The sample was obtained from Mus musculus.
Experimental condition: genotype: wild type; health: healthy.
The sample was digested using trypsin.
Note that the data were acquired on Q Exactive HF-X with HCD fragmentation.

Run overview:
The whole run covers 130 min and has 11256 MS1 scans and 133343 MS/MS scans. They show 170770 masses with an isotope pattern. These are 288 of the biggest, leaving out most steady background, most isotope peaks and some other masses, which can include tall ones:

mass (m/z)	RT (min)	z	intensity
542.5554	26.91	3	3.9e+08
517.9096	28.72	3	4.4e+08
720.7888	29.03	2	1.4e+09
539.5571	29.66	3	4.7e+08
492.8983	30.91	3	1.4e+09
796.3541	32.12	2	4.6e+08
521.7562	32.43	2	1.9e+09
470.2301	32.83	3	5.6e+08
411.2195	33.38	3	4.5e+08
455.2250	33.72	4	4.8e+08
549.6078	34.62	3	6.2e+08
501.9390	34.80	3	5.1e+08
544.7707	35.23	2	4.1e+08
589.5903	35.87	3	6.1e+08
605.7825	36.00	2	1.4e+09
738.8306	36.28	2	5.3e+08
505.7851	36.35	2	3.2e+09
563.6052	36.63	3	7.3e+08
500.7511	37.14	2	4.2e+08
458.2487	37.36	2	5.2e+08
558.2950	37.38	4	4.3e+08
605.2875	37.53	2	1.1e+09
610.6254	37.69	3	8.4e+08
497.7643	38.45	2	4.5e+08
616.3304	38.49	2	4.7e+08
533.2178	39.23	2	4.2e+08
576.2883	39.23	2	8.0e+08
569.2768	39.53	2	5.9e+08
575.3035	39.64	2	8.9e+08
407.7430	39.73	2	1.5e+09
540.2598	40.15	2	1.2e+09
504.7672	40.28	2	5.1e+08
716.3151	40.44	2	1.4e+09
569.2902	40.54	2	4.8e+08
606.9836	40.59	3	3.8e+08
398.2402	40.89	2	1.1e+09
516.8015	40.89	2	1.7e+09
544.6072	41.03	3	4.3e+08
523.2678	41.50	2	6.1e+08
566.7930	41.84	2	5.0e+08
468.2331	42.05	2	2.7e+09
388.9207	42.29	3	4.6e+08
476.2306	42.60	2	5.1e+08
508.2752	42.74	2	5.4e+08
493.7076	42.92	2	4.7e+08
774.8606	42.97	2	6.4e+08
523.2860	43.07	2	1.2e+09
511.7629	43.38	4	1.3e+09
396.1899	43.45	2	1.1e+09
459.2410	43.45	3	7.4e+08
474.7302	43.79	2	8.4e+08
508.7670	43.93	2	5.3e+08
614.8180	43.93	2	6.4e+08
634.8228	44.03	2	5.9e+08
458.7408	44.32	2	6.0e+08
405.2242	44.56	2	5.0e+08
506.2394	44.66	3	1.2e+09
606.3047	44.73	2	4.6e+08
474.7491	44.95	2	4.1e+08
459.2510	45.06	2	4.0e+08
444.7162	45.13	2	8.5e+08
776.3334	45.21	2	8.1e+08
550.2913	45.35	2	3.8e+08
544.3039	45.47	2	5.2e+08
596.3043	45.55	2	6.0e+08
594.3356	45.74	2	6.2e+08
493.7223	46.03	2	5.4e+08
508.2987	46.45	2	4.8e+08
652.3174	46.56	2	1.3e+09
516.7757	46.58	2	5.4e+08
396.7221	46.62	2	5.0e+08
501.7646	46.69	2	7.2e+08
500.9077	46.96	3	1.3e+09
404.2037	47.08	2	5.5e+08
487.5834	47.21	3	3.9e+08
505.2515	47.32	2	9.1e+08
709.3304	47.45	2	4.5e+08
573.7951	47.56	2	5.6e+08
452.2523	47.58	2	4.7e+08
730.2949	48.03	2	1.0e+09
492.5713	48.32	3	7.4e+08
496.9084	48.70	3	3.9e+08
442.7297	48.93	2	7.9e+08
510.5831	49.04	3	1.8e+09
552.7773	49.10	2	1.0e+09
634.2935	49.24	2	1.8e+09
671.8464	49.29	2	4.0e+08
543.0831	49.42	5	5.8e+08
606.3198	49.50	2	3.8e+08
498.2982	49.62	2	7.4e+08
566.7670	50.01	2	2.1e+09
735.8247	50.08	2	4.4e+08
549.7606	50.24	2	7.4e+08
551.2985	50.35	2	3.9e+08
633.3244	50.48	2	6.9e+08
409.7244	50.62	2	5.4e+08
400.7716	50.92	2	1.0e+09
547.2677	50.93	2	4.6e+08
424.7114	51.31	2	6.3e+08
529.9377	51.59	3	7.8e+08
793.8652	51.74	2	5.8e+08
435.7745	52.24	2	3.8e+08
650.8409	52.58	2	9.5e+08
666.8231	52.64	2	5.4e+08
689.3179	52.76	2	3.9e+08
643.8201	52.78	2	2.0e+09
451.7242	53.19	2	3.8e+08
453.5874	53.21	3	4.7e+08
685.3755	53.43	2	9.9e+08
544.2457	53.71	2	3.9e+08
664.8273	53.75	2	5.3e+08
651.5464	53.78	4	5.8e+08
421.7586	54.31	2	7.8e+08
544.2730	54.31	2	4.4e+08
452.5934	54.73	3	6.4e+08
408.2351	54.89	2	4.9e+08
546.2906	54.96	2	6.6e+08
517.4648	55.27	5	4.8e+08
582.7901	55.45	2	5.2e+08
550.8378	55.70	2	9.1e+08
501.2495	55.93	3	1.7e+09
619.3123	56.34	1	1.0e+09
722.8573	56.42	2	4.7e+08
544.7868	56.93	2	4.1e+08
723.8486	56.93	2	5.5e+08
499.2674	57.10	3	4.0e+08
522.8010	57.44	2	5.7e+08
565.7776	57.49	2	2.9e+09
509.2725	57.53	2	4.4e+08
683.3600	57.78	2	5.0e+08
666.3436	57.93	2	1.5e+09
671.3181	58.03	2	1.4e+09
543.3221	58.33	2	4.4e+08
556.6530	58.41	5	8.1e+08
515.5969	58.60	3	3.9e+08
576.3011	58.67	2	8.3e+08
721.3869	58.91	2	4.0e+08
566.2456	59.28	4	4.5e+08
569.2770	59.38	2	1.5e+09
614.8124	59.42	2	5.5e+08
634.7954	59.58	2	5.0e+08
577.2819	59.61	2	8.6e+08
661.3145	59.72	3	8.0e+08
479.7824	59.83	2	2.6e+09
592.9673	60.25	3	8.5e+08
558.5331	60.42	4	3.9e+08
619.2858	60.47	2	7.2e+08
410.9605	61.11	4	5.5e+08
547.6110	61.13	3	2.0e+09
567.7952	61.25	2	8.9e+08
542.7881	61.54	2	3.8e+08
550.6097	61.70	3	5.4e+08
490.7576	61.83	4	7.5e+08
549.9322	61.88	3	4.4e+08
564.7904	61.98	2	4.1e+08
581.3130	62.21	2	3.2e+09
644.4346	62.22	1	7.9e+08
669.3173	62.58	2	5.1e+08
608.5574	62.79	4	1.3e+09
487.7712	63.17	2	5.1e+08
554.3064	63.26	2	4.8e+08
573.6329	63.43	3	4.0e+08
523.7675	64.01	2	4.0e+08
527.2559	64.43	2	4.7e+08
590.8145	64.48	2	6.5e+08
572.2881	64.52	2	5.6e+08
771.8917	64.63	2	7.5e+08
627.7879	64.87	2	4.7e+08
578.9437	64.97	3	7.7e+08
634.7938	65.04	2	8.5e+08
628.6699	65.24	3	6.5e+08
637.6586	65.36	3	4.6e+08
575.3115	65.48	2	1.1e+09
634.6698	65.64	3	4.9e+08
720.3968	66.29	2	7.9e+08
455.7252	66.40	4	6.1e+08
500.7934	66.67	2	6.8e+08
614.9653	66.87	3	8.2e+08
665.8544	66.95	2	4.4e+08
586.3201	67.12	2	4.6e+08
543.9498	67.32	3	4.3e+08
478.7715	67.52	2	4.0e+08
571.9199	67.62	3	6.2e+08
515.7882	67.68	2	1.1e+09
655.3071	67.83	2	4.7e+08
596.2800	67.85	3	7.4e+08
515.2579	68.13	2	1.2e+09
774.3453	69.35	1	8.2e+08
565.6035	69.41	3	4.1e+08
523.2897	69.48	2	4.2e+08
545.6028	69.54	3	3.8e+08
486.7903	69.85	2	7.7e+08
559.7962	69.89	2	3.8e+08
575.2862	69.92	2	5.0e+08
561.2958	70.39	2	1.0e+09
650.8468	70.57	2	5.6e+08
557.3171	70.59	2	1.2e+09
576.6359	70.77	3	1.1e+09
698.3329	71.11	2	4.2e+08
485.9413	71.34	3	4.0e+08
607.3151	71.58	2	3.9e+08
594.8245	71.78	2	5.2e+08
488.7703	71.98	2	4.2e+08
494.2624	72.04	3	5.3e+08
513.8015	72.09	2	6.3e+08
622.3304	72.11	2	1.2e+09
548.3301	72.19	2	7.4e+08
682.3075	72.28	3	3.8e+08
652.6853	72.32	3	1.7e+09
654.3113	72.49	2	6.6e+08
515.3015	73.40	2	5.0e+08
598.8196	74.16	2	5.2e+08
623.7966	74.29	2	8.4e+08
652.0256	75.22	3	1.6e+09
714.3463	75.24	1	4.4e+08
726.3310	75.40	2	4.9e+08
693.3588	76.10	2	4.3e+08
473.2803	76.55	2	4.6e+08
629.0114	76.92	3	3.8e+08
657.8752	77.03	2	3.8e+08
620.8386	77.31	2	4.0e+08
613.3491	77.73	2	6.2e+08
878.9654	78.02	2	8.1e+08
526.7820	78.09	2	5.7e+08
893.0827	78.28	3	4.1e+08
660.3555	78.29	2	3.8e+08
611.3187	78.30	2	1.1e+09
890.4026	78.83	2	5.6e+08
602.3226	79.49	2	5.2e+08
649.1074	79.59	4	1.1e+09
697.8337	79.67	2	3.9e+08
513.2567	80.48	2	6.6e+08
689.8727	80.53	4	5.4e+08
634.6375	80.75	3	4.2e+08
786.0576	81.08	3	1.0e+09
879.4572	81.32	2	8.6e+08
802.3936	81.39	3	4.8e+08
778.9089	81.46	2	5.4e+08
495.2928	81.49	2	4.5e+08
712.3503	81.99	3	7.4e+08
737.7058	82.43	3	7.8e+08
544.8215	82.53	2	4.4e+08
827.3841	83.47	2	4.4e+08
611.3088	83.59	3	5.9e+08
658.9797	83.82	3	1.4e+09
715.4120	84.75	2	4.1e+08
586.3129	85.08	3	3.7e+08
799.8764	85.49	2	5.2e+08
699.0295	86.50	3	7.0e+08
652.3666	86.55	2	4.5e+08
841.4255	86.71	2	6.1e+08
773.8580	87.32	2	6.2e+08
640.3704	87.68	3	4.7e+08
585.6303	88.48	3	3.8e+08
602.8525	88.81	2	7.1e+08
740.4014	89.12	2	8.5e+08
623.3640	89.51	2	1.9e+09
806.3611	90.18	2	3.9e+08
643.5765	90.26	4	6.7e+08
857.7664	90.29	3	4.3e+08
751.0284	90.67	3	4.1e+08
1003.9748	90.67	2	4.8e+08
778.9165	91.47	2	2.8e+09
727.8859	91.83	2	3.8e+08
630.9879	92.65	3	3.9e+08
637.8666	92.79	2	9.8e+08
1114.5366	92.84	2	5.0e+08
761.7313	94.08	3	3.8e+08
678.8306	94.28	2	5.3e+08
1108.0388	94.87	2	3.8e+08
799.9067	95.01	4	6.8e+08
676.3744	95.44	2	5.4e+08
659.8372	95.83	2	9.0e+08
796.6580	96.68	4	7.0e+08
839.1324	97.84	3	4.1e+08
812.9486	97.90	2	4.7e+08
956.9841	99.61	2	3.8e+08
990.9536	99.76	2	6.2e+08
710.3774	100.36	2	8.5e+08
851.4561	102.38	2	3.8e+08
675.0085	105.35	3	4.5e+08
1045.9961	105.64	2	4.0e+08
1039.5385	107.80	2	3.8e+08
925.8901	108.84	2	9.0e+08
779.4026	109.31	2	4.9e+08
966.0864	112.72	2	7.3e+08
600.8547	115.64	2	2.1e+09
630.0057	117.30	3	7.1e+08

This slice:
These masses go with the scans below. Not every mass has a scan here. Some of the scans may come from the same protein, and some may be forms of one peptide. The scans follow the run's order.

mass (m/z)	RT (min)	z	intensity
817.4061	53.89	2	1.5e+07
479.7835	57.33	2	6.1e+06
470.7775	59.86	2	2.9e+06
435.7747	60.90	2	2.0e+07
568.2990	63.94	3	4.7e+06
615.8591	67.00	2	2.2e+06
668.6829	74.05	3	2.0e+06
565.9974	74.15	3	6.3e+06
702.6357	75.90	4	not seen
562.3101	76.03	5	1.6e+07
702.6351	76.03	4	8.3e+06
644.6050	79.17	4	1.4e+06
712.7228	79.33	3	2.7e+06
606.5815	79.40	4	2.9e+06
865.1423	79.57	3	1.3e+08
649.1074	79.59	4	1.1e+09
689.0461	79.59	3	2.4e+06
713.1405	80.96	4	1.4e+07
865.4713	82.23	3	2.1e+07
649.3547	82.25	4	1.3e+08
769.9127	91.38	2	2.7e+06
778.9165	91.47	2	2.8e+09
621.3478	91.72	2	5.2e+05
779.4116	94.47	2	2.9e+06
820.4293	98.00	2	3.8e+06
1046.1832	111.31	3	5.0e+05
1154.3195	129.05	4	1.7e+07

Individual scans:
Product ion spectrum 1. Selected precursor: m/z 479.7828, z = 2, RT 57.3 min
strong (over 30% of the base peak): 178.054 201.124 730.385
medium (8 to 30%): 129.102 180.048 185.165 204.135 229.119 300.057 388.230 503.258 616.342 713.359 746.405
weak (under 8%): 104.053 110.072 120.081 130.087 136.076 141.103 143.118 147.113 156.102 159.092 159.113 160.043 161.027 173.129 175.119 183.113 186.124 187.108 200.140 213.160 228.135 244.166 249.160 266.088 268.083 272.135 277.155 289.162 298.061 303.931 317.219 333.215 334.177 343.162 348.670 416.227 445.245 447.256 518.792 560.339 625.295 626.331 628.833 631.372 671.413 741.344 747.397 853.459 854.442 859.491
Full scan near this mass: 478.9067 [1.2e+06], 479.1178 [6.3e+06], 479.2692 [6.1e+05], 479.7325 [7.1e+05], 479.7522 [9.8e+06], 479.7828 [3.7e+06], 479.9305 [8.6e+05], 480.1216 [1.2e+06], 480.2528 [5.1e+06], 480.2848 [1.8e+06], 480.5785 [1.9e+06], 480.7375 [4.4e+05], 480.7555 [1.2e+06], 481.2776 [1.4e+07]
What each peak is:
ion	m/z
y1	147.113
y3	333.215
y4	447.256
y5	560.339
y6	631.372
y7	746.405
y8	859.491
b2	213.160
y1-H2O	129.102
y1-NH3	130.087
a2	185.165
Sequence: VLDALNSVK
P(correct): 0.90

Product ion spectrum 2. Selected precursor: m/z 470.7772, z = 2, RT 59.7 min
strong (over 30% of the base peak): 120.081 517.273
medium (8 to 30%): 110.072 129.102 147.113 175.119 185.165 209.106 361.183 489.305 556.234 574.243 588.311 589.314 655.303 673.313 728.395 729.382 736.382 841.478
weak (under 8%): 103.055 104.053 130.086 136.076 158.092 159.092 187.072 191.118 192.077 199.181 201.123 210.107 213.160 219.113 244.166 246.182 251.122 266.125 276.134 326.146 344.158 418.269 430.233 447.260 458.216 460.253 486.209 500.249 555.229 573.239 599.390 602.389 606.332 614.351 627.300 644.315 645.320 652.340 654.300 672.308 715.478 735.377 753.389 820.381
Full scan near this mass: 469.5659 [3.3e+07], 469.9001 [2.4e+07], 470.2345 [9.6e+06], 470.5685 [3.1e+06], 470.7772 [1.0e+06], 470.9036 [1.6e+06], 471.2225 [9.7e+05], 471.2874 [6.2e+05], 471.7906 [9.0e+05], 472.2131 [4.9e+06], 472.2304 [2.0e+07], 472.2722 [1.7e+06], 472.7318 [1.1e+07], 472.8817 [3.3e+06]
What each peak is:
ion	m/z
y1	147.113
y2	246.182
y4	447.260
y7	728.395
y8	841.478
b2	213.160
y1-H2O	129.102
y1-NH3	130.086
y4-NH3	430.233
y6-NH3	614.351
a2	185.165
Sequence: VLD[-18.0106]ALNSVK
P(correct): 0.40
Competing matches: something unlisted 0.60

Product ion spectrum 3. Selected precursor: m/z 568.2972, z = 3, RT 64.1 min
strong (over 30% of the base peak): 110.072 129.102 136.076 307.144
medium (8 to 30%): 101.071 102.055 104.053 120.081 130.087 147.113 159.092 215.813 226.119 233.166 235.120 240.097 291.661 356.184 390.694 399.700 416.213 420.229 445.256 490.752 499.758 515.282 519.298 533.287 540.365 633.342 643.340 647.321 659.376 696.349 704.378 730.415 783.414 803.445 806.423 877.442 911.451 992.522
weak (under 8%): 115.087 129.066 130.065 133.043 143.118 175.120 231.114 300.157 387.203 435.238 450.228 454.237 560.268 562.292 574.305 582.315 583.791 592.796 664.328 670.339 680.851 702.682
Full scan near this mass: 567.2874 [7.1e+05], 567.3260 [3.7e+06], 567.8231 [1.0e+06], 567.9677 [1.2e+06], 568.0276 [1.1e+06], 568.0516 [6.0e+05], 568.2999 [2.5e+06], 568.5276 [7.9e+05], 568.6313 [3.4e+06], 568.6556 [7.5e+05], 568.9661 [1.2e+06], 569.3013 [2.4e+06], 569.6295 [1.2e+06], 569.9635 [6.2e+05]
What each peak is:
ion	m/z
y1	147.113
y2	307.144
y3	420.229
y4	519.298
y6	806.423
y8	992.522
y13++	783.414
b2	235.120
b4	445.256
b5	582.315
b5++	291.661
b6++	356.184
b7++	399.700
b9++	499.758
b10++	592.796
y1-H2O	129.102
y1-NH3	130.087
b7-H2O++	390.694
b9-H2O++	490.752
b10-H2O++	583.791
p-H2O+++	562.292
int(VTW)	387.203
imm E	102.055
imm H	110.072
imm C(cam)	133.043
imm W	159.092
Sequence: HPPLHESVTWVIC[+57.0215]K
P(correct): 0.99

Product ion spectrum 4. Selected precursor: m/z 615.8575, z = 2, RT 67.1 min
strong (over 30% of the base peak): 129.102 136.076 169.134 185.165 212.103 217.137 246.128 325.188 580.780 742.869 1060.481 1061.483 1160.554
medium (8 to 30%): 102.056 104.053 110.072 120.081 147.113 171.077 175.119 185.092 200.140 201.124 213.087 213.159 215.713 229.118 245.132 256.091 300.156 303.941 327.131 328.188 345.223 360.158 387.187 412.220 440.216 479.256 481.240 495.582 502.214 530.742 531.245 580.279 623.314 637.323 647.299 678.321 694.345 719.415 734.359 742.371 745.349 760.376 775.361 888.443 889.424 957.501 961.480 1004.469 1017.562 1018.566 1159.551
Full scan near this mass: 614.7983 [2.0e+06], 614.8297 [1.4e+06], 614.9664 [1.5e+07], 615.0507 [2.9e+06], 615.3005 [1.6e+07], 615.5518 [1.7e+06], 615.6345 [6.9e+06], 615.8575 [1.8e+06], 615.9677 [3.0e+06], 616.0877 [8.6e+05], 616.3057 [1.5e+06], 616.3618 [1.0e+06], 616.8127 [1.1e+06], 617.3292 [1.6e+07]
What each peak is:
ion	m/z
y1	147.113
y6	719.415
y9	1018.566
b2	213.159
b3	328.188
y1-H2O	129.102
a2	185.165
Sequence: VLDALNSVK[+43.0058]TK
P(correct): 0.35
Competing matches: something unlisted 0.65

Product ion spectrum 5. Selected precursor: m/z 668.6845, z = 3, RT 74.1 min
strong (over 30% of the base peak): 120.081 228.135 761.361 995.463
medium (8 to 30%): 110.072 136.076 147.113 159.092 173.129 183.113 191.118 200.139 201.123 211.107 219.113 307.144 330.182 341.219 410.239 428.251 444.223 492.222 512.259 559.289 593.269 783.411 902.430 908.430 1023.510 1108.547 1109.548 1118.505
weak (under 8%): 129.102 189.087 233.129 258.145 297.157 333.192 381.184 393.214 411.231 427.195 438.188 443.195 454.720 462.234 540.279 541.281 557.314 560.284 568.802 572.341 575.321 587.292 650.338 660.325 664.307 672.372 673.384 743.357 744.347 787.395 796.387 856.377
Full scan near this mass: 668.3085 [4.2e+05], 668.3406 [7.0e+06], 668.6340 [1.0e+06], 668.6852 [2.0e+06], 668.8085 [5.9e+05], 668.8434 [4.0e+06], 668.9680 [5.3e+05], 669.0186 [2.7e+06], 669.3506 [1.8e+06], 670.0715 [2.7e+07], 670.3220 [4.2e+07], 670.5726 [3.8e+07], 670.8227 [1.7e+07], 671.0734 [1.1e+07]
Against scan 3, this peptide measures about 301.16 Da heavier. Shared peaks include scan 3's y1, y2 and y13++. Moved by the same mass, divided by the ion's charge: scan 3's b9++ to 650.338 (b12++ here).
What each peak is:
ion	m/z
y1	147.113
y2	307.144
y13++	783.411
b2	201.123
b12++	650.338
y1-H2O	129.102
b2-H2O	183.113
b10-H2O++	541.281
a2	173.129
imm H	110.072
imm W	159.092
Sequence: SLTHPPLHESVTWVIC[+57.0215]K
P(correct): 0.60
Competing matches: something unlisted 0.40

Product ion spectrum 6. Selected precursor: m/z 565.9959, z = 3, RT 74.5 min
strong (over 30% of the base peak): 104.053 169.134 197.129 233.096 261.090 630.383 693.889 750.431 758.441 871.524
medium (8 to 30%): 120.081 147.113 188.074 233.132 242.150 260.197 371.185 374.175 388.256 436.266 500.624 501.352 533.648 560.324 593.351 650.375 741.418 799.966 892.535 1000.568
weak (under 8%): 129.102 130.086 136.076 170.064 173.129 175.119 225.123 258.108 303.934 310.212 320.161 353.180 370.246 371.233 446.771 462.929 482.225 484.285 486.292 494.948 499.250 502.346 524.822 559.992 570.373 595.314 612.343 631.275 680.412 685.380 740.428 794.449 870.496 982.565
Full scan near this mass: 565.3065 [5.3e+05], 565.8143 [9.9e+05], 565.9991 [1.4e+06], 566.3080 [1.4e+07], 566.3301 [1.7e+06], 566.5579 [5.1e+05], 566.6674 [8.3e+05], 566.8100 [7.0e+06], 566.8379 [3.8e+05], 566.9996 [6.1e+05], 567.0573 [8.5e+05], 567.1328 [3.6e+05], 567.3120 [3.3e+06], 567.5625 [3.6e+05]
What each peak is:
ion	m/z
y1	175.119
y5	570.373
y8	892.535
y8++	446.771
y9++	524.822
y10++	593.351
y11++	650.375
y12++	693.889
y12+++	462.929
y13++	750.431
y13+++	500.624
y14++	799.966
y14+++	533.648
b2	197.129
b3	310.212
y12-NH3++	685.380
a2	169.134
p-H2O+++	559.992
p-NH3+++	560.324
Sequence: PVLSNHRPPQPLKGR
P(correct): 0.99

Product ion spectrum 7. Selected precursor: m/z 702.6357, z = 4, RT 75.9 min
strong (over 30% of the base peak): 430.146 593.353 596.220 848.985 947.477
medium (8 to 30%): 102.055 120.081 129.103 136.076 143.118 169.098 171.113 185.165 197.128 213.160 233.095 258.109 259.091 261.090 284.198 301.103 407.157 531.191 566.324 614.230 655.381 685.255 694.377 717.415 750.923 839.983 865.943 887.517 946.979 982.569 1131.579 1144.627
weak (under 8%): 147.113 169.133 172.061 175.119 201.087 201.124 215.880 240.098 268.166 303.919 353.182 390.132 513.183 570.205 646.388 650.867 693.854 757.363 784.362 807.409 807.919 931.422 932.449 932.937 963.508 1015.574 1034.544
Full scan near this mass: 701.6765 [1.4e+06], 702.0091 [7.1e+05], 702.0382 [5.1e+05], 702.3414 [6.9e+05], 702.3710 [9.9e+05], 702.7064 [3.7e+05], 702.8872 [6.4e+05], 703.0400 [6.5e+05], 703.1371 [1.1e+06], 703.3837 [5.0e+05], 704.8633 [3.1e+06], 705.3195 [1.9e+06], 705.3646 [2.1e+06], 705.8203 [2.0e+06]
What each peak is:
ion	m/z
y1	175.119
y10++	593.353
y11++	650.867
y12++	694.377
y13++	750.923
y15++	848.985
y15+++	566.324
y18++	982.569
y18+++	655.381
b2	171.113
b3	284.198
y15-H2O++	839.983
a2	143.118
int(AEG-H2O)	240.098
int(AEG)	258.109
int(PAV)	268.166
imm E	102.055
Sequence: GLLSSAEGEPAVPVLSN[+0.9840]HRPPQPLKGR
P(correct): 0.90

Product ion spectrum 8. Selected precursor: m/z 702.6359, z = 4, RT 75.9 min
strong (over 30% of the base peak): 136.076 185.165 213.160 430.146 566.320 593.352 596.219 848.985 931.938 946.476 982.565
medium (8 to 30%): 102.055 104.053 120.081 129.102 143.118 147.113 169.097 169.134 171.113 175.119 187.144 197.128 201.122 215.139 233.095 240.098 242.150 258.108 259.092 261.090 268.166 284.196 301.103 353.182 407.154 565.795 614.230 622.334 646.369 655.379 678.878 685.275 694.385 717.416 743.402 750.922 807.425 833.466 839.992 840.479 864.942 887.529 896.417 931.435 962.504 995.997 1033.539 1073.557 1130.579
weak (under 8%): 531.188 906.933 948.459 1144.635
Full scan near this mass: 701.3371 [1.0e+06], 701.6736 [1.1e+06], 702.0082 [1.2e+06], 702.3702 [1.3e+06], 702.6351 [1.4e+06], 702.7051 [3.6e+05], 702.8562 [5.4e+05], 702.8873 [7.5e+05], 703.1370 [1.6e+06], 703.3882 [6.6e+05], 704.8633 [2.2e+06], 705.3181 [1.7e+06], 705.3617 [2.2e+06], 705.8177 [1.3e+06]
The same precursor as scan 7 and at about the same time. Shared peaks include that scan's y1, y10++, y12++, y13++, y15++, y15+++, y18++ and y18+++.
What each peak is:
ion	m/z
y1	175.119
y10++	593.352
y12++	694.385
y13++	750.922
y15++	848.985
y15+++	566.320
y18++	982.565
y18+++	655.379
b2	171.113
b3	284.196
y15-NH3++	840.479
a2	143.118
int(AEG-H2O)	240.098
int(AEG)	258.108
int(PAV)	268.166
imm E	102.055
Sequence: GLLSSAEGEPAVPVLSN[+0.9840]HRPPQPLKGR
P(correct): 0.85
Competing matches: something unlisted 0.15

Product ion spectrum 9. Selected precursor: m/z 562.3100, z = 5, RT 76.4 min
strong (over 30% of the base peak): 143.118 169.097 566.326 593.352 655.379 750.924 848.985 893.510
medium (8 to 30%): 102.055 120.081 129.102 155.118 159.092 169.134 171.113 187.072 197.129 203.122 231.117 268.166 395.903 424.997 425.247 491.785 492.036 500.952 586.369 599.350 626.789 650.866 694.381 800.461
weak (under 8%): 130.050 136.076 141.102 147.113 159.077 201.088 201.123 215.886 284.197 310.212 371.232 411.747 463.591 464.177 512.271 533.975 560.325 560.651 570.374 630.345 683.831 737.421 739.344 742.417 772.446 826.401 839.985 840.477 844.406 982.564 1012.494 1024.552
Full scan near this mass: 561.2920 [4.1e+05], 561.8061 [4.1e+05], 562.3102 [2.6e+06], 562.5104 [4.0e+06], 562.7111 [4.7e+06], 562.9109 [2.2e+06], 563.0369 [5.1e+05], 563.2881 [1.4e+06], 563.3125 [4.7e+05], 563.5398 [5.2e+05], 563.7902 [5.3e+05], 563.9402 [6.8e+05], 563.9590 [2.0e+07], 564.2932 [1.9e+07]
Same neutral mass as scan 7, in a different charge state. The peaks in common include that scan's y10++, y11++, y12++, y13++, y15++, y15+++, y18++ and y18+++.
What each peak is:
ion	m/z
y5	570.374
y10++	593.352
y10+++	395.903
y11++	650.866
y12++	694.381
y13++	750.924
y13+++	500.952
y14++	800.461
y14+++	533.975
y15++	848.985
y15+++	566.326
y16+++	599.350
y18++	982.564
y18+++	655.379
b2	171.113
b3	284.197
b4	371.232
b9	844.406
b11	1012.494
y13-NH3++	742.417
y15-H2O++	839.985
y15-NH3++	840.477
b9-H2O	826.401
a2	143.118
int(PA-CO)	141.102
int(SA)	159.077
int(PA)	169.097
int(VP-CO)	169.134
int(EG)	187.072
int(VP)	197.129
int(AE)	201.088
int(LS)	201.123
int(PAV)	268.166
int(PVL)	310.212
int(PVLSN[+0.9840])	512.271
imm E	102.055
Sequence: GLLSSAEGEPAVPVLSN[+0.9840]HRPPQPLKGR
P(correct): 0.85
Competing matches: something unlisted 0.15

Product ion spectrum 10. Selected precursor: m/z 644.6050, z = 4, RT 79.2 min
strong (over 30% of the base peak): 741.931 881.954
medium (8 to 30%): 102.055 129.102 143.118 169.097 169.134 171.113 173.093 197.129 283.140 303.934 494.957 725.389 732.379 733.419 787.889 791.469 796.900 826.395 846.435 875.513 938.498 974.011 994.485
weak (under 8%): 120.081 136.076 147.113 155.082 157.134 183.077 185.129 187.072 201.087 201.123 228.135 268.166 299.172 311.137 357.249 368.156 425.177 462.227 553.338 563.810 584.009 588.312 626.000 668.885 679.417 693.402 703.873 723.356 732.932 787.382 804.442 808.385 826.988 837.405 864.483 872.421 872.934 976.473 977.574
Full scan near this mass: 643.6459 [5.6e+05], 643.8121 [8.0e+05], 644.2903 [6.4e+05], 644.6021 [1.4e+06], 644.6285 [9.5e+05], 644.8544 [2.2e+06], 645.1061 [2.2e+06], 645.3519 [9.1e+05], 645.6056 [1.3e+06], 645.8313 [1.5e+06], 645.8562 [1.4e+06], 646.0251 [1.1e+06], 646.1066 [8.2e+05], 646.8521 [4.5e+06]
What each peak is:
ion	m/z
y1	147.113
y3	357.249
y6	679.417
y12++	693.402
y13++	741.931
y13+++	494.957
y14++	791.469
y15++	826.988
y16++	875.513
y16+++	584.009
b2	171.113
b9	826.395
b11	994.485
y1-H2O	129.102
y13-H2O++	732.932
y13-NH3++	733.419
b9-H2O	808.385
b11-H2O	976.473
a2	143.118
int(PA)	169.097
int(VP-CO)	169.134
int(AE-CO)	173.093
int(AE-H2O)	183.077
int(EG)	187.072
int(VP)	197.129
int(AE)	201.087
int(LS)	201.123
int(PAV)	268.166
imm E	102.055
Sequence: GLLSS[-18.0106]AEGEPAVPVLSNHRPPQPLK
P(correct): 0.10
Competing matches: GLLS[-18.0106]SAEGEPAVPVLSNHRPPQPLK 0.10; GLLSSAE[-18.0106]GEPAVPVLSNHRPPQPLK 0.10; GLLSSAEGE[-18.0106]PAVPVLSNHRPPQPLK 0.10; something unlisted 0.60
Positional isomers that this scan does not fully resolve.

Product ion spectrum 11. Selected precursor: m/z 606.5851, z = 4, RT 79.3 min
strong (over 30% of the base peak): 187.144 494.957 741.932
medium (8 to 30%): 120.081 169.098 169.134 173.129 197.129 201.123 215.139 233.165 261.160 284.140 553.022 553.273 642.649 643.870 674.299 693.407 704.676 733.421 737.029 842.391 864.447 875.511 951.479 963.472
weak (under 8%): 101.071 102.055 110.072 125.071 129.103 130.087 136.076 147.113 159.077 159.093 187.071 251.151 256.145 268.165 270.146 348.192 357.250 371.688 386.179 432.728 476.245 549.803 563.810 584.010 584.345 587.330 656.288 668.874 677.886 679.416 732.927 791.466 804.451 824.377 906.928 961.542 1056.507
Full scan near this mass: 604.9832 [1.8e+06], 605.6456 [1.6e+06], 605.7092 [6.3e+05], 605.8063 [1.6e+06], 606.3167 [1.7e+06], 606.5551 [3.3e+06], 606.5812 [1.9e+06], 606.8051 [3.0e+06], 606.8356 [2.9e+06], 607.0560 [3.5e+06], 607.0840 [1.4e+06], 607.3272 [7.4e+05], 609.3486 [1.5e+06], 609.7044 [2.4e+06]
What each peak is:
ion	m/z
y1	147.113
y3	357.250
y6	679.416
y10++	587.330
y11++	643.870
y12++	693.407
y13++	741.932
y13+++	494.957
y14++	791.466
y16++	875.511
y16+++	584.010
b2	201.123
b7	674.299
b9	842.391
y1-H2O	129.103
y1-NH3	130.087
y13-H2O++	732.927
y13-NH3++	733.421
b3-H2O	270.146
b7-H2O	656.288
b9-H2O	824.377
b17-NH3++	864.447
a2	173.129
int(SA)	159.077
int(PA)	169.098
int(VP-CO)	169.134
int(EG)	187.071
int(VP)	197.129
int(PAV)	268.165
imm Q	101.071
imm E	102.055
imm H	110.072
y16+++ isotope	584.345
Sequence: LSSAEGEPAVPVLSNHRPPQPLK
P(correct): 0.90

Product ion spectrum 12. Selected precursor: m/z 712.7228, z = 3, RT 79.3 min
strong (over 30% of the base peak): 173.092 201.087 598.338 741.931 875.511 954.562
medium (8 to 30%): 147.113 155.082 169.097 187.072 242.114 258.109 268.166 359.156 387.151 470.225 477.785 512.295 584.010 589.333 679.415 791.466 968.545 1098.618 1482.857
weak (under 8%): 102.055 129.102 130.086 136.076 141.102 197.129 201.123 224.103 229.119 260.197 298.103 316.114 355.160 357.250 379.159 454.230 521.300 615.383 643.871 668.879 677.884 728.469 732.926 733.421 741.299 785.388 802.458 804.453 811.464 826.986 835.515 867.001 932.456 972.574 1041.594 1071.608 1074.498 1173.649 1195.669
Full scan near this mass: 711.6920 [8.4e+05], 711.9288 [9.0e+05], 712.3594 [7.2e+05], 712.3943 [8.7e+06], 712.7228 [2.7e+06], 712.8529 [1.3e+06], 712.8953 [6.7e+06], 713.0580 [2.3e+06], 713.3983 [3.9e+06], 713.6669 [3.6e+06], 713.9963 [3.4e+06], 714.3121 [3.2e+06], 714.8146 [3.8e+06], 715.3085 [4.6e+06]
Compared with scan 11, the neutral mass is about 287.16 Da lighter. Shared peaks include scan 11's y1, y3, y6, y11++, y13++, y14++ and y16++.
What each peak is:
ion	m/z
y1	147.113
y2	260.197
y3	357.250
y6	679.415
y7	835.515
y8	972.574
y10	1173.649
y11++	643.871
y13	1482.857
y13++	741.931
y14++	791.466
y15++	826.986
y16++	875.511
y18++	968.545
b2	201.087
b3	258.109
b4	387.151
y1-H2O	129.102
y1-NH3	130.086
y13-H2O++	732.926
y13-NH3++	733.421
y16-NH3++	867.001
a2	173.092
a4	359.156
int(PA-CO)	141.102
int(PA)	169.097
int(EG)	187.072
int(VP)	197.129
int(LS)	201.123
int(PAV)	268.166
int(EGE-H2O)	298.103
int(EGE)	316.114
int(GEPA)	355.160
imm E	102.055
Sequence: AEGEPAVPVLSNHRPPQPLK
P(correct): 0.99

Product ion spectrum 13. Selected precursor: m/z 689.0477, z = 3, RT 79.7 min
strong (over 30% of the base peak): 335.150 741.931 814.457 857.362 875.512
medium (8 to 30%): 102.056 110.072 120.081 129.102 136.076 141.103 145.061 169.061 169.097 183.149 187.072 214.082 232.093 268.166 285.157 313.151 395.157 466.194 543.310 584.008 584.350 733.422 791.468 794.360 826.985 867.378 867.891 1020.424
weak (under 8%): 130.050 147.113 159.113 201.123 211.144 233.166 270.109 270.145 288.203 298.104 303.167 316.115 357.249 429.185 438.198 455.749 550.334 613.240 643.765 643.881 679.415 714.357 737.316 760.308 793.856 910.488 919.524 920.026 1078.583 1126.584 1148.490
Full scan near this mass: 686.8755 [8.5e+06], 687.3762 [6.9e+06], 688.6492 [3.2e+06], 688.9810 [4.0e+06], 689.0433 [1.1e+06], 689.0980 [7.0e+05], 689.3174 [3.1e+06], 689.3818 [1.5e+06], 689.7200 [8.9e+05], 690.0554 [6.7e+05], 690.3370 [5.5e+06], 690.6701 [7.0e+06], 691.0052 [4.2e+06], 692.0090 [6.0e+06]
Relative to scan 12, this peptide measures about 71.03 Da lighter. The peaks in common include that scan's y1, y3, y6, y13++, y14++, y15++ and y16++.
What each peak is:
ion	m/z
y1	147.113
y3	357.249
y6	679.415
y13++	741.931
y14++	791.468
y15++	826.985
y16++	875.512
y16+++	584.008
b2	187.072
b3	316.115
y1-H2O	129.102
y13-NH3++	733.422
b2-H2O	169.061
b3-H2O	298.104
b4-H2O	395.157
b5-H2O	466.194
a1	102.056
int(PAV)	268.166
imm H	110.072
Sequence: EGEPAVPVLSNHRPPQPLK
P(correct): 0.99

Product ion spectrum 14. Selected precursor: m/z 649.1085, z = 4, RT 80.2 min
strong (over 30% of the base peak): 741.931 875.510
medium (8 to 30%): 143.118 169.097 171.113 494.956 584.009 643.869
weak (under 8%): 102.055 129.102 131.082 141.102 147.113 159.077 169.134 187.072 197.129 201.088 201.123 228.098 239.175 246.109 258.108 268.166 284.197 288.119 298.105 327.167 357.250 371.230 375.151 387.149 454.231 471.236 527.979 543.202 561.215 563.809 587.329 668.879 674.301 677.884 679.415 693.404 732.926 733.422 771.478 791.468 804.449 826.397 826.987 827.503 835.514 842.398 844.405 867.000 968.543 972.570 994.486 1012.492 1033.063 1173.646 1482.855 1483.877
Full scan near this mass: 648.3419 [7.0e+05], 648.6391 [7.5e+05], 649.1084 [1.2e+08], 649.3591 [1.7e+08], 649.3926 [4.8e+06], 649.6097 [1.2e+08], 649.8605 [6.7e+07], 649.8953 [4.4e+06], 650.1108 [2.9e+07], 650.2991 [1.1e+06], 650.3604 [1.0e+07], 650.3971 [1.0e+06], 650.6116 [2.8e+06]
Against scan 11, the neutral mass is about 170.09 Da heavier. Recurring here: that scan's y10++, y11++, y12++, y13++, y13+++, y14++, y16++ and y16+++. Moved by the same mass: scan 11's b7 to 844.405 (b9 here), b9 to 1012.492 (b11 here).
What each peak is:
ion	m/z
y1	147.113
y3	357.250
y6	679.415
y7	835.514
y8	972.570
y10	1173.646
y10++	587.329
y11++	643.869
y12++	693.404
y13	1482.855
y13++	741.931
y13+++	494.956
y14++	791.468
y14+++	527.979
y15++	826.987
y16++	875.510
y16+++	584.009
y18++	968.543
y19++	1033.063
b2	171.113
b3	284.197
b4	371.230
b9	844.405
b11	1012.492
y1-H2O	129.102
y13-H2O++	732.926
y13-NH3++	733.422
y16-NH3++	867.000
b9-H2O	826.397
b11-H2O	994.486
a2	143.118
int(SA-CO)	131.082
int(PA-CO)	141.102
int(SA)	159.077
int(PA)	169.097
int(VP-CO)	169.134
int(EG)	187.072
int(VP)	197.129
int(AE)	201.088
int(LS)	201.123
int(SSA-H2O)	228.098
int(SSA)	246.109
int(AEG)	258.108
int(PAV)	268.166
int(SAE)	288.119
int(SSAE)	375.151
int(AEGE)	387.149
imm E	102.055
Sequence: GLLSSAEGEPAVPVLSNHRPPQPLK
P(correct): 0.99

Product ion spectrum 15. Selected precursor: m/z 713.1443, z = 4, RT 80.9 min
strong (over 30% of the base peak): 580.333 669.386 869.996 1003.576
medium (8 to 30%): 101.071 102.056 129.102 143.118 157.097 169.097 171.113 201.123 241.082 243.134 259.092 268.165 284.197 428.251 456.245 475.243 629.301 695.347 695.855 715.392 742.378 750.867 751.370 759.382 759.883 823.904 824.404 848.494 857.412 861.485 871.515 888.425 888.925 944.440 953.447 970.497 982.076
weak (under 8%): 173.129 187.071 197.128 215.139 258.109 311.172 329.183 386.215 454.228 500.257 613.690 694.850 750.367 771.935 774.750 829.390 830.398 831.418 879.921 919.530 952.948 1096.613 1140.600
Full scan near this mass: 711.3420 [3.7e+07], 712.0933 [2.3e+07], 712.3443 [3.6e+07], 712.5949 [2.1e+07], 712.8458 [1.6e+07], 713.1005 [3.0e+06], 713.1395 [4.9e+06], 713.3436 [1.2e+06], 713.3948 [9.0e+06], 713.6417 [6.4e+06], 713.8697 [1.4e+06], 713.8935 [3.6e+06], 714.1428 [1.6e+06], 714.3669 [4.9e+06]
What each peak is:
ion	m/z
y12++	715.392
y13++	771.935
y15++	869.996
y15+++	580.333
y16++	919.530
y18++	1003.576
y18+++	669.386
y20++	1096.613
b2	171.113
b3	284.197
y3-NH3	386.215
y15-NH3++	861.485
a2	143.118
int(AEG)	258.109
int(PAV)	268.165
imm Q	101.071
imm E	102.056
Sequence: GLLSSAEGEPAVPVLSNHRPPQPLK[+43.0058]GR
P(correct): 0.30
Competing matches: something unlisted 0.70

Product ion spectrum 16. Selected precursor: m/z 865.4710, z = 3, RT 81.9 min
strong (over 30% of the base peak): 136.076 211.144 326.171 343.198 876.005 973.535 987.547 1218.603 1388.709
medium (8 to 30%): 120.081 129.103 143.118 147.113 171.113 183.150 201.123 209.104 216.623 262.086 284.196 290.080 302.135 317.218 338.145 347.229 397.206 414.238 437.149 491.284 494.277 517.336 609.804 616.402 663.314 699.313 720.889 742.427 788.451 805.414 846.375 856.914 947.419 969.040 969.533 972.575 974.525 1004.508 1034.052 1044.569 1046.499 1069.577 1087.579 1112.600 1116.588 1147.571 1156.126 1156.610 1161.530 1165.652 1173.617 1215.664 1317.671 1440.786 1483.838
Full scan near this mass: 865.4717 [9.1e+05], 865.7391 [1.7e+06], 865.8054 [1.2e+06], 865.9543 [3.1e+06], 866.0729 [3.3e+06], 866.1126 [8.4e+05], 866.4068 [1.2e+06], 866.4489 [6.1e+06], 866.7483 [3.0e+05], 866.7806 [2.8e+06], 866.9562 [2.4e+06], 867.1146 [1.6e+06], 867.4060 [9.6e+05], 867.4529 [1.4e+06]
Relative to scan 14, this peptide measures about 0.99 Da heavier. Shared peaks include that scan's b2, b3, y1 and y8. Moved by the same mass, divided by the ion's charge: that scan's y13 to 1483.838, y13++ to 742.427, y16++ to 876.005, y18++ to 969.040.
What each peak is:
ion	m/z
y1	147.113
y8	972.575
y13	1483.838
y13++	742.427
y16++	876.005
y18++	969.040
y21++	1112.600
y22++	1156.126
b2	171.113
b3	284.196
y1-H2O	129.103
y10-H2O	1156.610
b24-H2O++	1215.664
a2	143.118
y18++ isotope	969.533
Sequence: GLLSSAEGEPAVPVLSN[+0.9840]HRPPQPLK
P(correct): 0.75
Competing matches: something unlisted 0.25

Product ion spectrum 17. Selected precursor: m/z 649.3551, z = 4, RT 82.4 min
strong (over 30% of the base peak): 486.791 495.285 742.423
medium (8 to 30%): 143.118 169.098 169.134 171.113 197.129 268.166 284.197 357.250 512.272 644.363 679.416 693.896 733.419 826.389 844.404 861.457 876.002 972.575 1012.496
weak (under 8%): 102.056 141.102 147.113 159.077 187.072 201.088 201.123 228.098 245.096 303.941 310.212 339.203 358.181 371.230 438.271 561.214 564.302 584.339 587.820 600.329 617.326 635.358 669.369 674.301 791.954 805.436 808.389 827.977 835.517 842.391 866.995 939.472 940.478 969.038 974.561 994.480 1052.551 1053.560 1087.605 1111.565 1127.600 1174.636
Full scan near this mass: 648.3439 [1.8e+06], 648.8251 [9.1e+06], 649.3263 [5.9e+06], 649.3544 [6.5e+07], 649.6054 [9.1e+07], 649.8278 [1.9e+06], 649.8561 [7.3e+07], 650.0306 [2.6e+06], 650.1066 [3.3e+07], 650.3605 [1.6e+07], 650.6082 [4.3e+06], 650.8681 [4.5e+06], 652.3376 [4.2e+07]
Against scan 14, the neutral mass is about 0.99 Da heavier. Recurring here: scan 14's b4, b9, b11, y1, y3, y6, y7 and y8. Moved by the same mass, divided by the ion's charge: that scan's y10 to 1174.636, y10++ to 587.820, y11++ to 644.363, y12++ to 693.896, y13++ to 742.423.
What each peak is:
ion	m/z
y1	147.113
y3	357.250
y6	679.416
y7	835.517
y8	972.575
y8++	486.791
y9	1087.605
y10	1174.636
y10++	587.820
y11++	644.363
y12++	693.896
y13++	742.423
y13+++	495.285
y14++	791.954
y16++	876.002
y16+++	584.339
y18++	969.038
b2	171.113
b3	284.197
b4	371.230
b9	844.404
b11	1012.496
b12	1111.565
y11-H2O++	635.358
y13-H2O++	733.419
y16-H2O++	866.995
b9-H2O	826.389
b11-H2O	994.480
a2	143.118
int(PA-CO)	141.102
int(SA)	159.077
int(PA)	169.098
int(VP-CO)	169.134
int(EG)	187.072
int(VP)	197.129
int(AE)	201.088
int(LS)	201.123
int(PAV)	268.166
int(PVL)	310.212
int(QPL)	339.203
int(PVLSN[+0.9840])	512.272
imm E	102.056
Sequence: GLLSSAEGEPAVPVLSN[+0.9840]HRPPQPLK
P(correct): 0.99

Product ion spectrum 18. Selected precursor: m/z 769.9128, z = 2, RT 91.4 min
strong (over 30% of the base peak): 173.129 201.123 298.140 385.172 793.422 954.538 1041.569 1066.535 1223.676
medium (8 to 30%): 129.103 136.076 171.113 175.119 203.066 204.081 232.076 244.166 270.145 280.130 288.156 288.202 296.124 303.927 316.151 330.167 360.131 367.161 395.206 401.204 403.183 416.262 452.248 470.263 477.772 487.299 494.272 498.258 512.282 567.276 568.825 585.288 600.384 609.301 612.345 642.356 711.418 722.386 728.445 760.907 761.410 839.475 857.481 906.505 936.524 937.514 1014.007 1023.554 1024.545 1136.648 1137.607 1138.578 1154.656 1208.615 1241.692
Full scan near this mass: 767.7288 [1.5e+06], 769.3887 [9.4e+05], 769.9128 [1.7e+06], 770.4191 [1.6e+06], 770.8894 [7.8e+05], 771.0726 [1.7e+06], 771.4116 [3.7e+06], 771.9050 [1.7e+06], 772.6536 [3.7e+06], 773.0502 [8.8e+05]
What each peak is:
ion	m/z
y1	175.119
y2	288.202
y3	416.262
y4	487.299
y5	600.384
y6	728.445
y7	857.481
y8	954.538
y8++	477.772
y9	1041.569
y10	1154.656
y11	1223.676
y11++	612.345
b2	203.066
b3	316.151
b4	385.172
b5	498.258
b6	585.288
y6-NH3	711.418
y7-H2O	839.475
y8-H2O	936.524
y8-NH3	937.514
y9-H2O	1023.554
y9-NH3	1024.545
y9-H2O++	512.282
y10-H2O	1136.648
y10-H2O++	568.825
b3-H2O	298.140
b4-H2O	367.161
b6-H2O	567.276
a3	288.156
a5	470.263
p-H2O++	760.907
int(SI-CO)	173.129
int(SI)	201.123
int(SIS[-18.0106])	270.145
p-H2O++ isotope	761.410
Sequence: DSIS[-18.0106]LSPEQLAQLR
P(correct): 0.80
Competing matches: something unlisted 0.20

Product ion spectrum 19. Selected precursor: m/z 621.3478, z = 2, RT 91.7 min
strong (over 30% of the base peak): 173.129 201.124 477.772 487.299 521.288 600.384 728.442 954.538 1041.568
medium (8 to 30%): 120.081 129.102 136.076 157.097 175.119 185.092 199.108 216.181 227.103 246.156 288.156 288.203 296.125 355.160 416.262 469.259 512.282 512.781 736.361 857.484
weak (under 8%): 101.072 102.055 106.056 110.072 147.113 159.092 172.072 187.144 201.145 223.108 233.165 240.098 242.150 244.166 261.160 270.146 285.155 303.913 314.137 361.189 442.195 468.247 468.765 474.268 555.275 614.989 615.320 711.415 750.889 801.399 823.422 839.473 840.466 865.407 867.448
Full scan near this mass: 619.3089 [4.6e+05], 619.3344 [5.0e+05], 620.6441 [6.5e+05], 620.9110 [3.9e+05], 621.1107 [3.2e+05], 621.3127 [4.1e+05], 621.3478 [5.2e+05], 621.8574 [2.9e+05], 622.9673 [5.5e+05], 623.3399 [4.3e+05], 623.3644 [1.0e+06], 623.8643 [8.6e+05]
What each peak is:
ion	m/z
y1	175.119
y2	288.203
y3	416.262
y4	487.299
y5	600.384
y6	728.442
y7	857.484
y8	954.538
y8++	477.772
y9	1041.568
y9++	521.288
b2	201.124
b3	288.156
y6-NH3	711.415
y7-H2O	839.473
y7-NH3	840.466
y8-H2O++	468.765
y8-NH3++	469.259
y9-H2O++	512.282
y9-NH3++	512.781
b3-H2O	270.146
a2	173.129
int(SP-CO)	157.097
int(SP)	185.092
int(PE-CO)	199.108
int(PE)	227.103
int(QL)	242.150
int(SPE-H2O)	296.125
int(SPE)	314.137
int(PEQ)	355.160
int(SPEQ)	442.195
int(PEQL)	468.247
imm Q	101.072
imm E	102.055
Sequence: SLSPEQLAQLR
P(correct): 0.99

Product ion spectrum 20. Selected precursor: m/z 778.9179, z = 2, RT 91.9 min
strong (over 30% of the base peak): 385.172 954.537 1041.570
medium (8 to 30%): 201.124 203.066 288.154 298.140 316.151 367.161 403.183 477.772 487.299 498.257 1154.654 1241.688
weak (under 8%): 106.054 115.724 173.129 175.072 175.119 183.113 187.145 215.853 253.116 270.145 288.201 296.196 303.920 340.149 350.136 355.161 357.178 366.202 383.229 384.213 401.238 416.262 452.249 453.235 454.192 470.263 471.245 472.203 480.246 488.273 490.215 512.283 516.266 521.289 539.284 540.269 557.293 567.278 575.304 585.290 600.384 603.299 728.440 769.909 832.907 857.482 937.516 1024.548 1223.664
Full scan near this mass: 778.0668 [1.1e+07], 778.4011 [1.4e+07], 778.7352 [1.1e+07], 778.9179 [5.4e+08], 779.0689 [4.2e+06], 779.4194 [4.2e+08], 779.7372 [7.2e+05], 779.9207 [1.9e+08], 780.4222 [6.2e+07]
Relative to scan 19, this peptide measures about 315.14 Da heavier. Shared peaks include scan 19's y4, y5, y6, y7, y8, y8++, y9 and y9++. Shifted by that mass: scan 19's b2 to 516.266 (b5 here), b3 to 603.299 (b6 here).
What each peak is:
ion	m/z
y1	175.119
y2	288.201
y3	416.262
y4	487.299
y5	600.384
y6	728.440
y7	857.482
y8	954.537
y8++	477.772
y9	1041.570
y9++	521.289
y10	1154.654
y11	1241.688
b2	203.066
b3	316.151
b4	403.183
b5	516.266
b6	603.299
y8-NH3	937.516
y9-NH3	1024.548
y9-H2O++	512.283
y11-H2O	1223.664
b3-H2O	298.140
b4-H2O	385.172
b5-H2O	498.257
b6-H2O	585.290
a2	175.072
a3	288.154
a5	488.273
a6	575.304
p-H2O++	769.909
int(SI-CO)	173.129
int(SI-H2O)	183.113
int(SI)	201.124
int(PEQ)	355.161
int(SISL)	401.238
int(PEQLA)	539.284
Sequence: DSISLSPEQLAQLR
P(correct): 0.99

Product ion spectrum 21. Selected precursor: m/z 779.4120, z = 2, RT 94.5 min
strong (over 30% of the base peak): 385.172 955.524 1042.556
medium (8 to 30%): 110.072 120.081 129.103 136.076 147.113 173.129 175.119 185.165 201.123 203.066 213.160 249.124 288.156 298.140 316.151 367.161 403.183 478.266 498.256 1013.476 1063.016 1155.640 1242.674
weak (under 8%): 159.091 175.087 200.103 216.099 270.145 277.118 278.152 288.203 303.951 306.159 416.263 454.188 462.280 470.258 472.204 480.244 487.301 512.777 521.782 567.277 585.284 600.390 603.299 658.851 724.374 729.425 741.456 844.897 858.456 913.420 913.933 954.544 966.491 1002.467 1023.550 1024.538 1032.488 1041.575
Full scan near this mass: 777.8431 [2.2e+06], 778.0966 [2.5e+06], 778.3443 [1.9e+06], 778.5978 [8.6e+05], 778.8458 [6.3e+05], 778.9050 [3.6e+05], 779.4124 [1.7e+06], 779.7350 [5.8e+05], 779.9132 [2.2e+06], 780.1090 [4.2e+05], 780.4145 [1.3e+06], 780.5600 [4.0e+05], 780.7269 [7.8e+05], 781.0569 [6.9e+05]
Compared with scan 20, the neutral mass is about 0.99 Da heavier. The peaks in common include that scan's b3, b4, b6, y1, y2, y3, y4 and y5. Shifted by that mass, divided by the ion's charge: scan 20's y6 to 729.425, y8 to 955.524, y8++ to 478.266, y9 to 1042.556, y9++ to 521.782.
What each peak is:
ion	m/z
y1	175.119
y2	288.203
y3	416.263
y4	487.301
y5	600.390
y6	729.425
y8	955.524
y8++	478.266
y9	1042.556
y9++	521.782
y10	1155.640
y11	1242.674
b2	203.066
b3	316.151
b4	403.183
b6	603.299
y9-H2O	1024.538
y9-H2O++	512.777
b3-H2O	298.140
b4-H2O	385.172
b5-H2O	498.256
b6-H2O	585.284
a3	288.156
int(SI-CO)	173.129
int(AQ)	200.103
int(SI)	201.123
Sequence: DSISLSPEQ[+0.9840]LAQLR
P(correct): 0.98

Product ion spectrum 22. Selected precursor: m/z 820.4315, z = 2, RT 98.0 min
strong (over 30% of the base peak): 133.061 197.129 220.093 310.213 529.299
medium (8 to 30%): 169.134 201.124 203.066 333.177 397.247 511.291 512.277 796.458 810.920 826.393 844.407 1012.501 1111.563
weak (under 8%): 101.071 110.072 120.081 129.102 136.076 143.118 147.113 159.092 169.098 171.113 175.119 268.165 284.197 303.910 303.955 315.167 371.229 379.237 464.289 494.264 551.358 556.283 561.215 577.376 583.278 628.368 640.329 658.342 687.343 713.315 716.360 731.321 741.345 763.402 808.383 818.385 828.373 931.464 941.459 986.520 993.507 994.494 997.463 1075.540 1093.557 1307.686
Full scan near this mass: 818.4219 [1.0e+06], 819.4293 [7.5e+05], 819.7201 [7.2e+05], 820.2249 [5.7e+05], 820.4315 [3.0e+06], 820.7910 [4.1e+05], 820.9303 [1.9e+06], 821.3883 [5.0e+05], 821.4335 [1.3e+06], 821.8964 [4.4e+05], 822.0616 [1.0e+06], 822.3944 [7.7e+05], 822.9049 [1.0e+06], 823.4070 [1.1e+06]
Against scan 14, this peptide measures about 953.56 Da lighter. Shared peaks include that scan's b2, b3, b4, b9 and b11. Shifted by that mass: scan 14's y10 to 220.093 (y2 here).
What each peak is:
ion	m/z
y1	133.061
y2	220.093
y3	333.177
y6	628.368
y8	796.458
b2	171.113
b3	284.197
b4	371.229
b6	529.299
b7	658.342
b9	844.407
b10	941.459
b11	1012.501
b12	1111.563
b14	1307.686
y2-NH3	203.066
y3-H2O	315.167
y5-NH3	512.277
b6-H2O	511.291
b7-H2O	640.329
b9-H2O	826.393
b11-H2O	994.494
b12-H2O	1093.557
a2	143.118
int(PA)	169.098
int(VP-CO)	169.134
int(VP)	197.129
int(LS)	201.124
int(PAV)	268.165
int(PVL)	310.213
int(PVLS)	397.247
int(PAVPV)	464.289
int(PAVPVL)	577.376
Sequence: GLLSSAEGEPAVPVLSN
P(correct): 0.99

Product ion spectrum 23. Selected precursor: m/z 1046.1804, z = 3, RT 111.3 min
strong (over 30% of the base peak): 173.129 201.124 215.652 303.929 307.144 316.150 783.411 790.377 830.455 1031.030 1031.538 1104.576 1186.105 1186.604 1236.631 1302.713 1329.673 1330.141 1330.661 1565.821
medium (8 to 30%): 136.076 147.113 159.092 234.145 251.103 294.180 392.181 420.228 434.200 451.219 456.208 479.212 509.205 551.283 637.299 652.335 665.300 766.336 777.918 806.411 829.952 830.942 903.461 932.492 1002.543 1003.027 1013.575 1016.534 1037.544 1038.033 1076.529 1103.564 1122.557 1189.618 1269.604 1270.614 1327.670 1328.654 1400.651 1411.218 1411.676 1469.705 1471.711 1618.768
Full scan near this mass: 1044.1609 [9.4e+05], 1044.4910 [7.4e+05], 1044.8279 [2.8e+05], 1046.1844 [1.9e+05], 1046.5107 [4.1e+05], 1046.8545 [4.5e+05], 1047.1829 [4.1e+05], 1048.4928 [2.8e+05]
Against scan 3, this peptide measures about 1433.65 Da heavier. Recurring here: that scan's y1, y2, y3, y6 and y13++.
What each peak is:
ion	m/z
y1	147.113
y2	307.144
y3	420.228
y6	806.411
y13	1565.821
y13++	783.411
y18++	1031.030
y19++	1104.576
y20++	1186.105
y21++	1236.631
y22++	1329.673
y23++	1411.218
b2	201.124
b3	316.150
b4	479.212
b5	665.300
b6	766.336
y9-H2O	1103.564
a2	173.129
a4	451.219
a5	637.299
int(LDY)	392.181
imm Y	136.076
imm W	159.092
y18++ isotope	1031.538
y20++ isotope	1186.604
Sequence: SLDYWTYFGSLTHPPLHESVTWVIC[+57.0215]K
P(correct): 0.90

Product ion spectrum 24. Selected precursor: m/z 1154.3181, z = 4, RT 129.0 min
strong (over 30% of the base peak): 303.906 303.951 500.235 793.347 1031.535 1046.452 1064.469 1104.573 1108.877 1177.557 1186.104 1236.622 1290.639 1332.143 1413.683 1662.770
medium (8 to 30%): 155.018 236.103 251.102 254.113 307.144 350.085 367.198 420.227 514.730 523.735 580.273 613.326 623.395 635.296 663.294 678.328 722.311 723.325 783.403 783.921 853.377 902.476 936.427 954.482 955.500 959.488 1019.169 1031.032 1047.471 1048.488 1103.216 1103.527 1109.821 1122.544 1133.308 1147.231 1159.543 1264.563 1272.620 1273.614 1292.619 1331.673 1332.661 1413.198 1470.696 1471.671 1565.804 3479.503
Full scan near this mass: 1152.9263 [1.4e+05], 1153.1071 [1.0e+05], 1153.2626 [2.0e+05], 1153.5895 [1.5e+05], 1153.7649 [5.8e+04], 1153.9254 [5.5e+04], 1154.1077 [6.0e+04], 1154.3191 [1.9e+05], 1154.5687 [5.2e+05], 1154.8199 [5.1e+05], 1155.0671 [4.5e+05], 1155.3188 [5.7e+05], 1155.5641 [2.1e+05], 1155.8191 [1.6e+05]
What each peak is:
ion	m/z
y2	307.144
y3	420.227
y13	1565.804
y13++	783.403
y15++	902.476
y18++	1031.032
y19++	1104.573
y20++	1186.104
y21++	1236.622
y22++	1331.673
y23++	1413.198
y24++	1470.696
y28+++	1108.877
b6	678.328
b7	793.347
b10	1064.469
b11	1177.557
b12	1290.639
b10-H2O	1046.452
b11-H2O	1159.543
b12-H2O	1272.620
b12-NH3	1273.614
int(PSSLD)	500.235
int(PFTNFD)	722.311
y18++ isotope	1031.535
Sequence: APFTNFDPSSLLPSSLDYW[+3.9949]TYFGSLTHPPLHESVTWVIC[+57.0215]K
P(correct): 0.40
Competing matches: something unlisted 0.60

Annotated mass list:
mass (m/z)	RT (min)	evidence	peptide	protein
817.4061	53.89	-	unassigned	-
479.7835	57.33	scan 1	VLDALNSVK	Ca1
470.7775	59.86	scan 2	VLD[-18.0106]ALNSVK (only a guess)	Ca1, if the peptide is right
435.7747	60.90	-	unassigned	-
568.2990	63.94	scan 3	HPPLHESVTWVIC[+57.0215]K	Ca1
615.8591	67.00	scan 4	VLDALNSVK[+43.0058]TK (only a guess)	Ca1, if the peptide is right
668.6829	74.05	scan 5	SLTHPPLHESVTWVIC[+57.0215]K (uncertain)	Ca1, if the peptide is right
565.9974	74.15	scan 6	PVLSNHRPPQPLKGR	Ca1
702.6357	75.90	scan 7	GLLSSAEGEPAVPVLSN[+0.9840]HRPPQPLKGR	Ca1
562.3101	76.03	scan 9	GLLSSAEGEPAVPVLSN[+0.9840]HRPPQPLKGR	Ca1
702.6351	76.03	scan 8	GLLSSAEGEPAVPVLSN[+0.9840]HRPPQPLKGR	Ca1
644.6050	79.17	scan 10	GLLSS[-18.0106]AEGEPAVPVLSNHRPPQPLK (only a guess)	Ca1, if the peptide is right
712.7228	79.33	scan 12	AEGEPAVPVLSNHRPPQPLK	Ca1
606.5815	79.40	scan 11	LSSAEGEPAVPVLSNHRPPQPLK	Ca1
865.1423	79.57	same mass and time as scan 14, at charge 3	GLLSSAEGEPAVPVLSNHRPPQPLK	Ca1
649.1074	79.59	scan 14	GLLSSAEGEPAVPVLSNHRPPQPLK	Ca1
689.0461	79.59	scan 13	EGEPAVPVLSNHRPPQPLK	Ca1
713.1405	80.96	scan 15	GLLSSAEGEPAVPVLSNHRPPQPLK[+43.0058]GR (only a guess)	Ca1, if the peptide is right
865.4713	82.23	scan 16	GLLSSAEGEPAVPVLSN[+0.9840]HRPPQPLK (uncertain)	Ca1, if the peptide is right
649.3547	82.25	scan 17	GLLSSAEGEPAVPVLSN[+0.9840]HRPPQPLK	Ca1
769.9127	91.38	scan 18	DSIS[-18.0106]LSPEQLAQLR (uncertain)	Ca1, if the peptide is right
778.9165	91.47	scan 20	DSISLSPEQLAQLR	Ca1
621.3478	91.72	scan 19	SLSPEQLAQLR	Ca1
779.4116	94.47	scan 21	DSISLSPEQ[+0.9840]LAQLR	Ca1
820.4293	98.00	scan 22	GLLSSAEGEPAVPVLSN	Ca1
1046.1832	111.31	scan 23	SLDYWTYFGSLTHPPLHESVTWVIC[+57.0215]K	Ca1
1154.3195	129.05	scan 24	APFTNFDPSSLLPSSLDYW[+3.9949]TYFGSLTHPPLHESVTWVIC[+57.0215]K (only a guess)	Ca1, if the peptide is right

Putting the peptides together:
- Scans 1, 3, 6, 7, 8, 9, 11, 12, 13, 14, 17, 19, 20, 21, 22 and 23: 12 peptides of Carbonic anhydrase 1 (Ca1, P13634). These scans cover residues 161-169 and 189-255 of its 261 residues. Scans 2, 4, 5, 10, 15, 16, 18 and 24 may belong here too.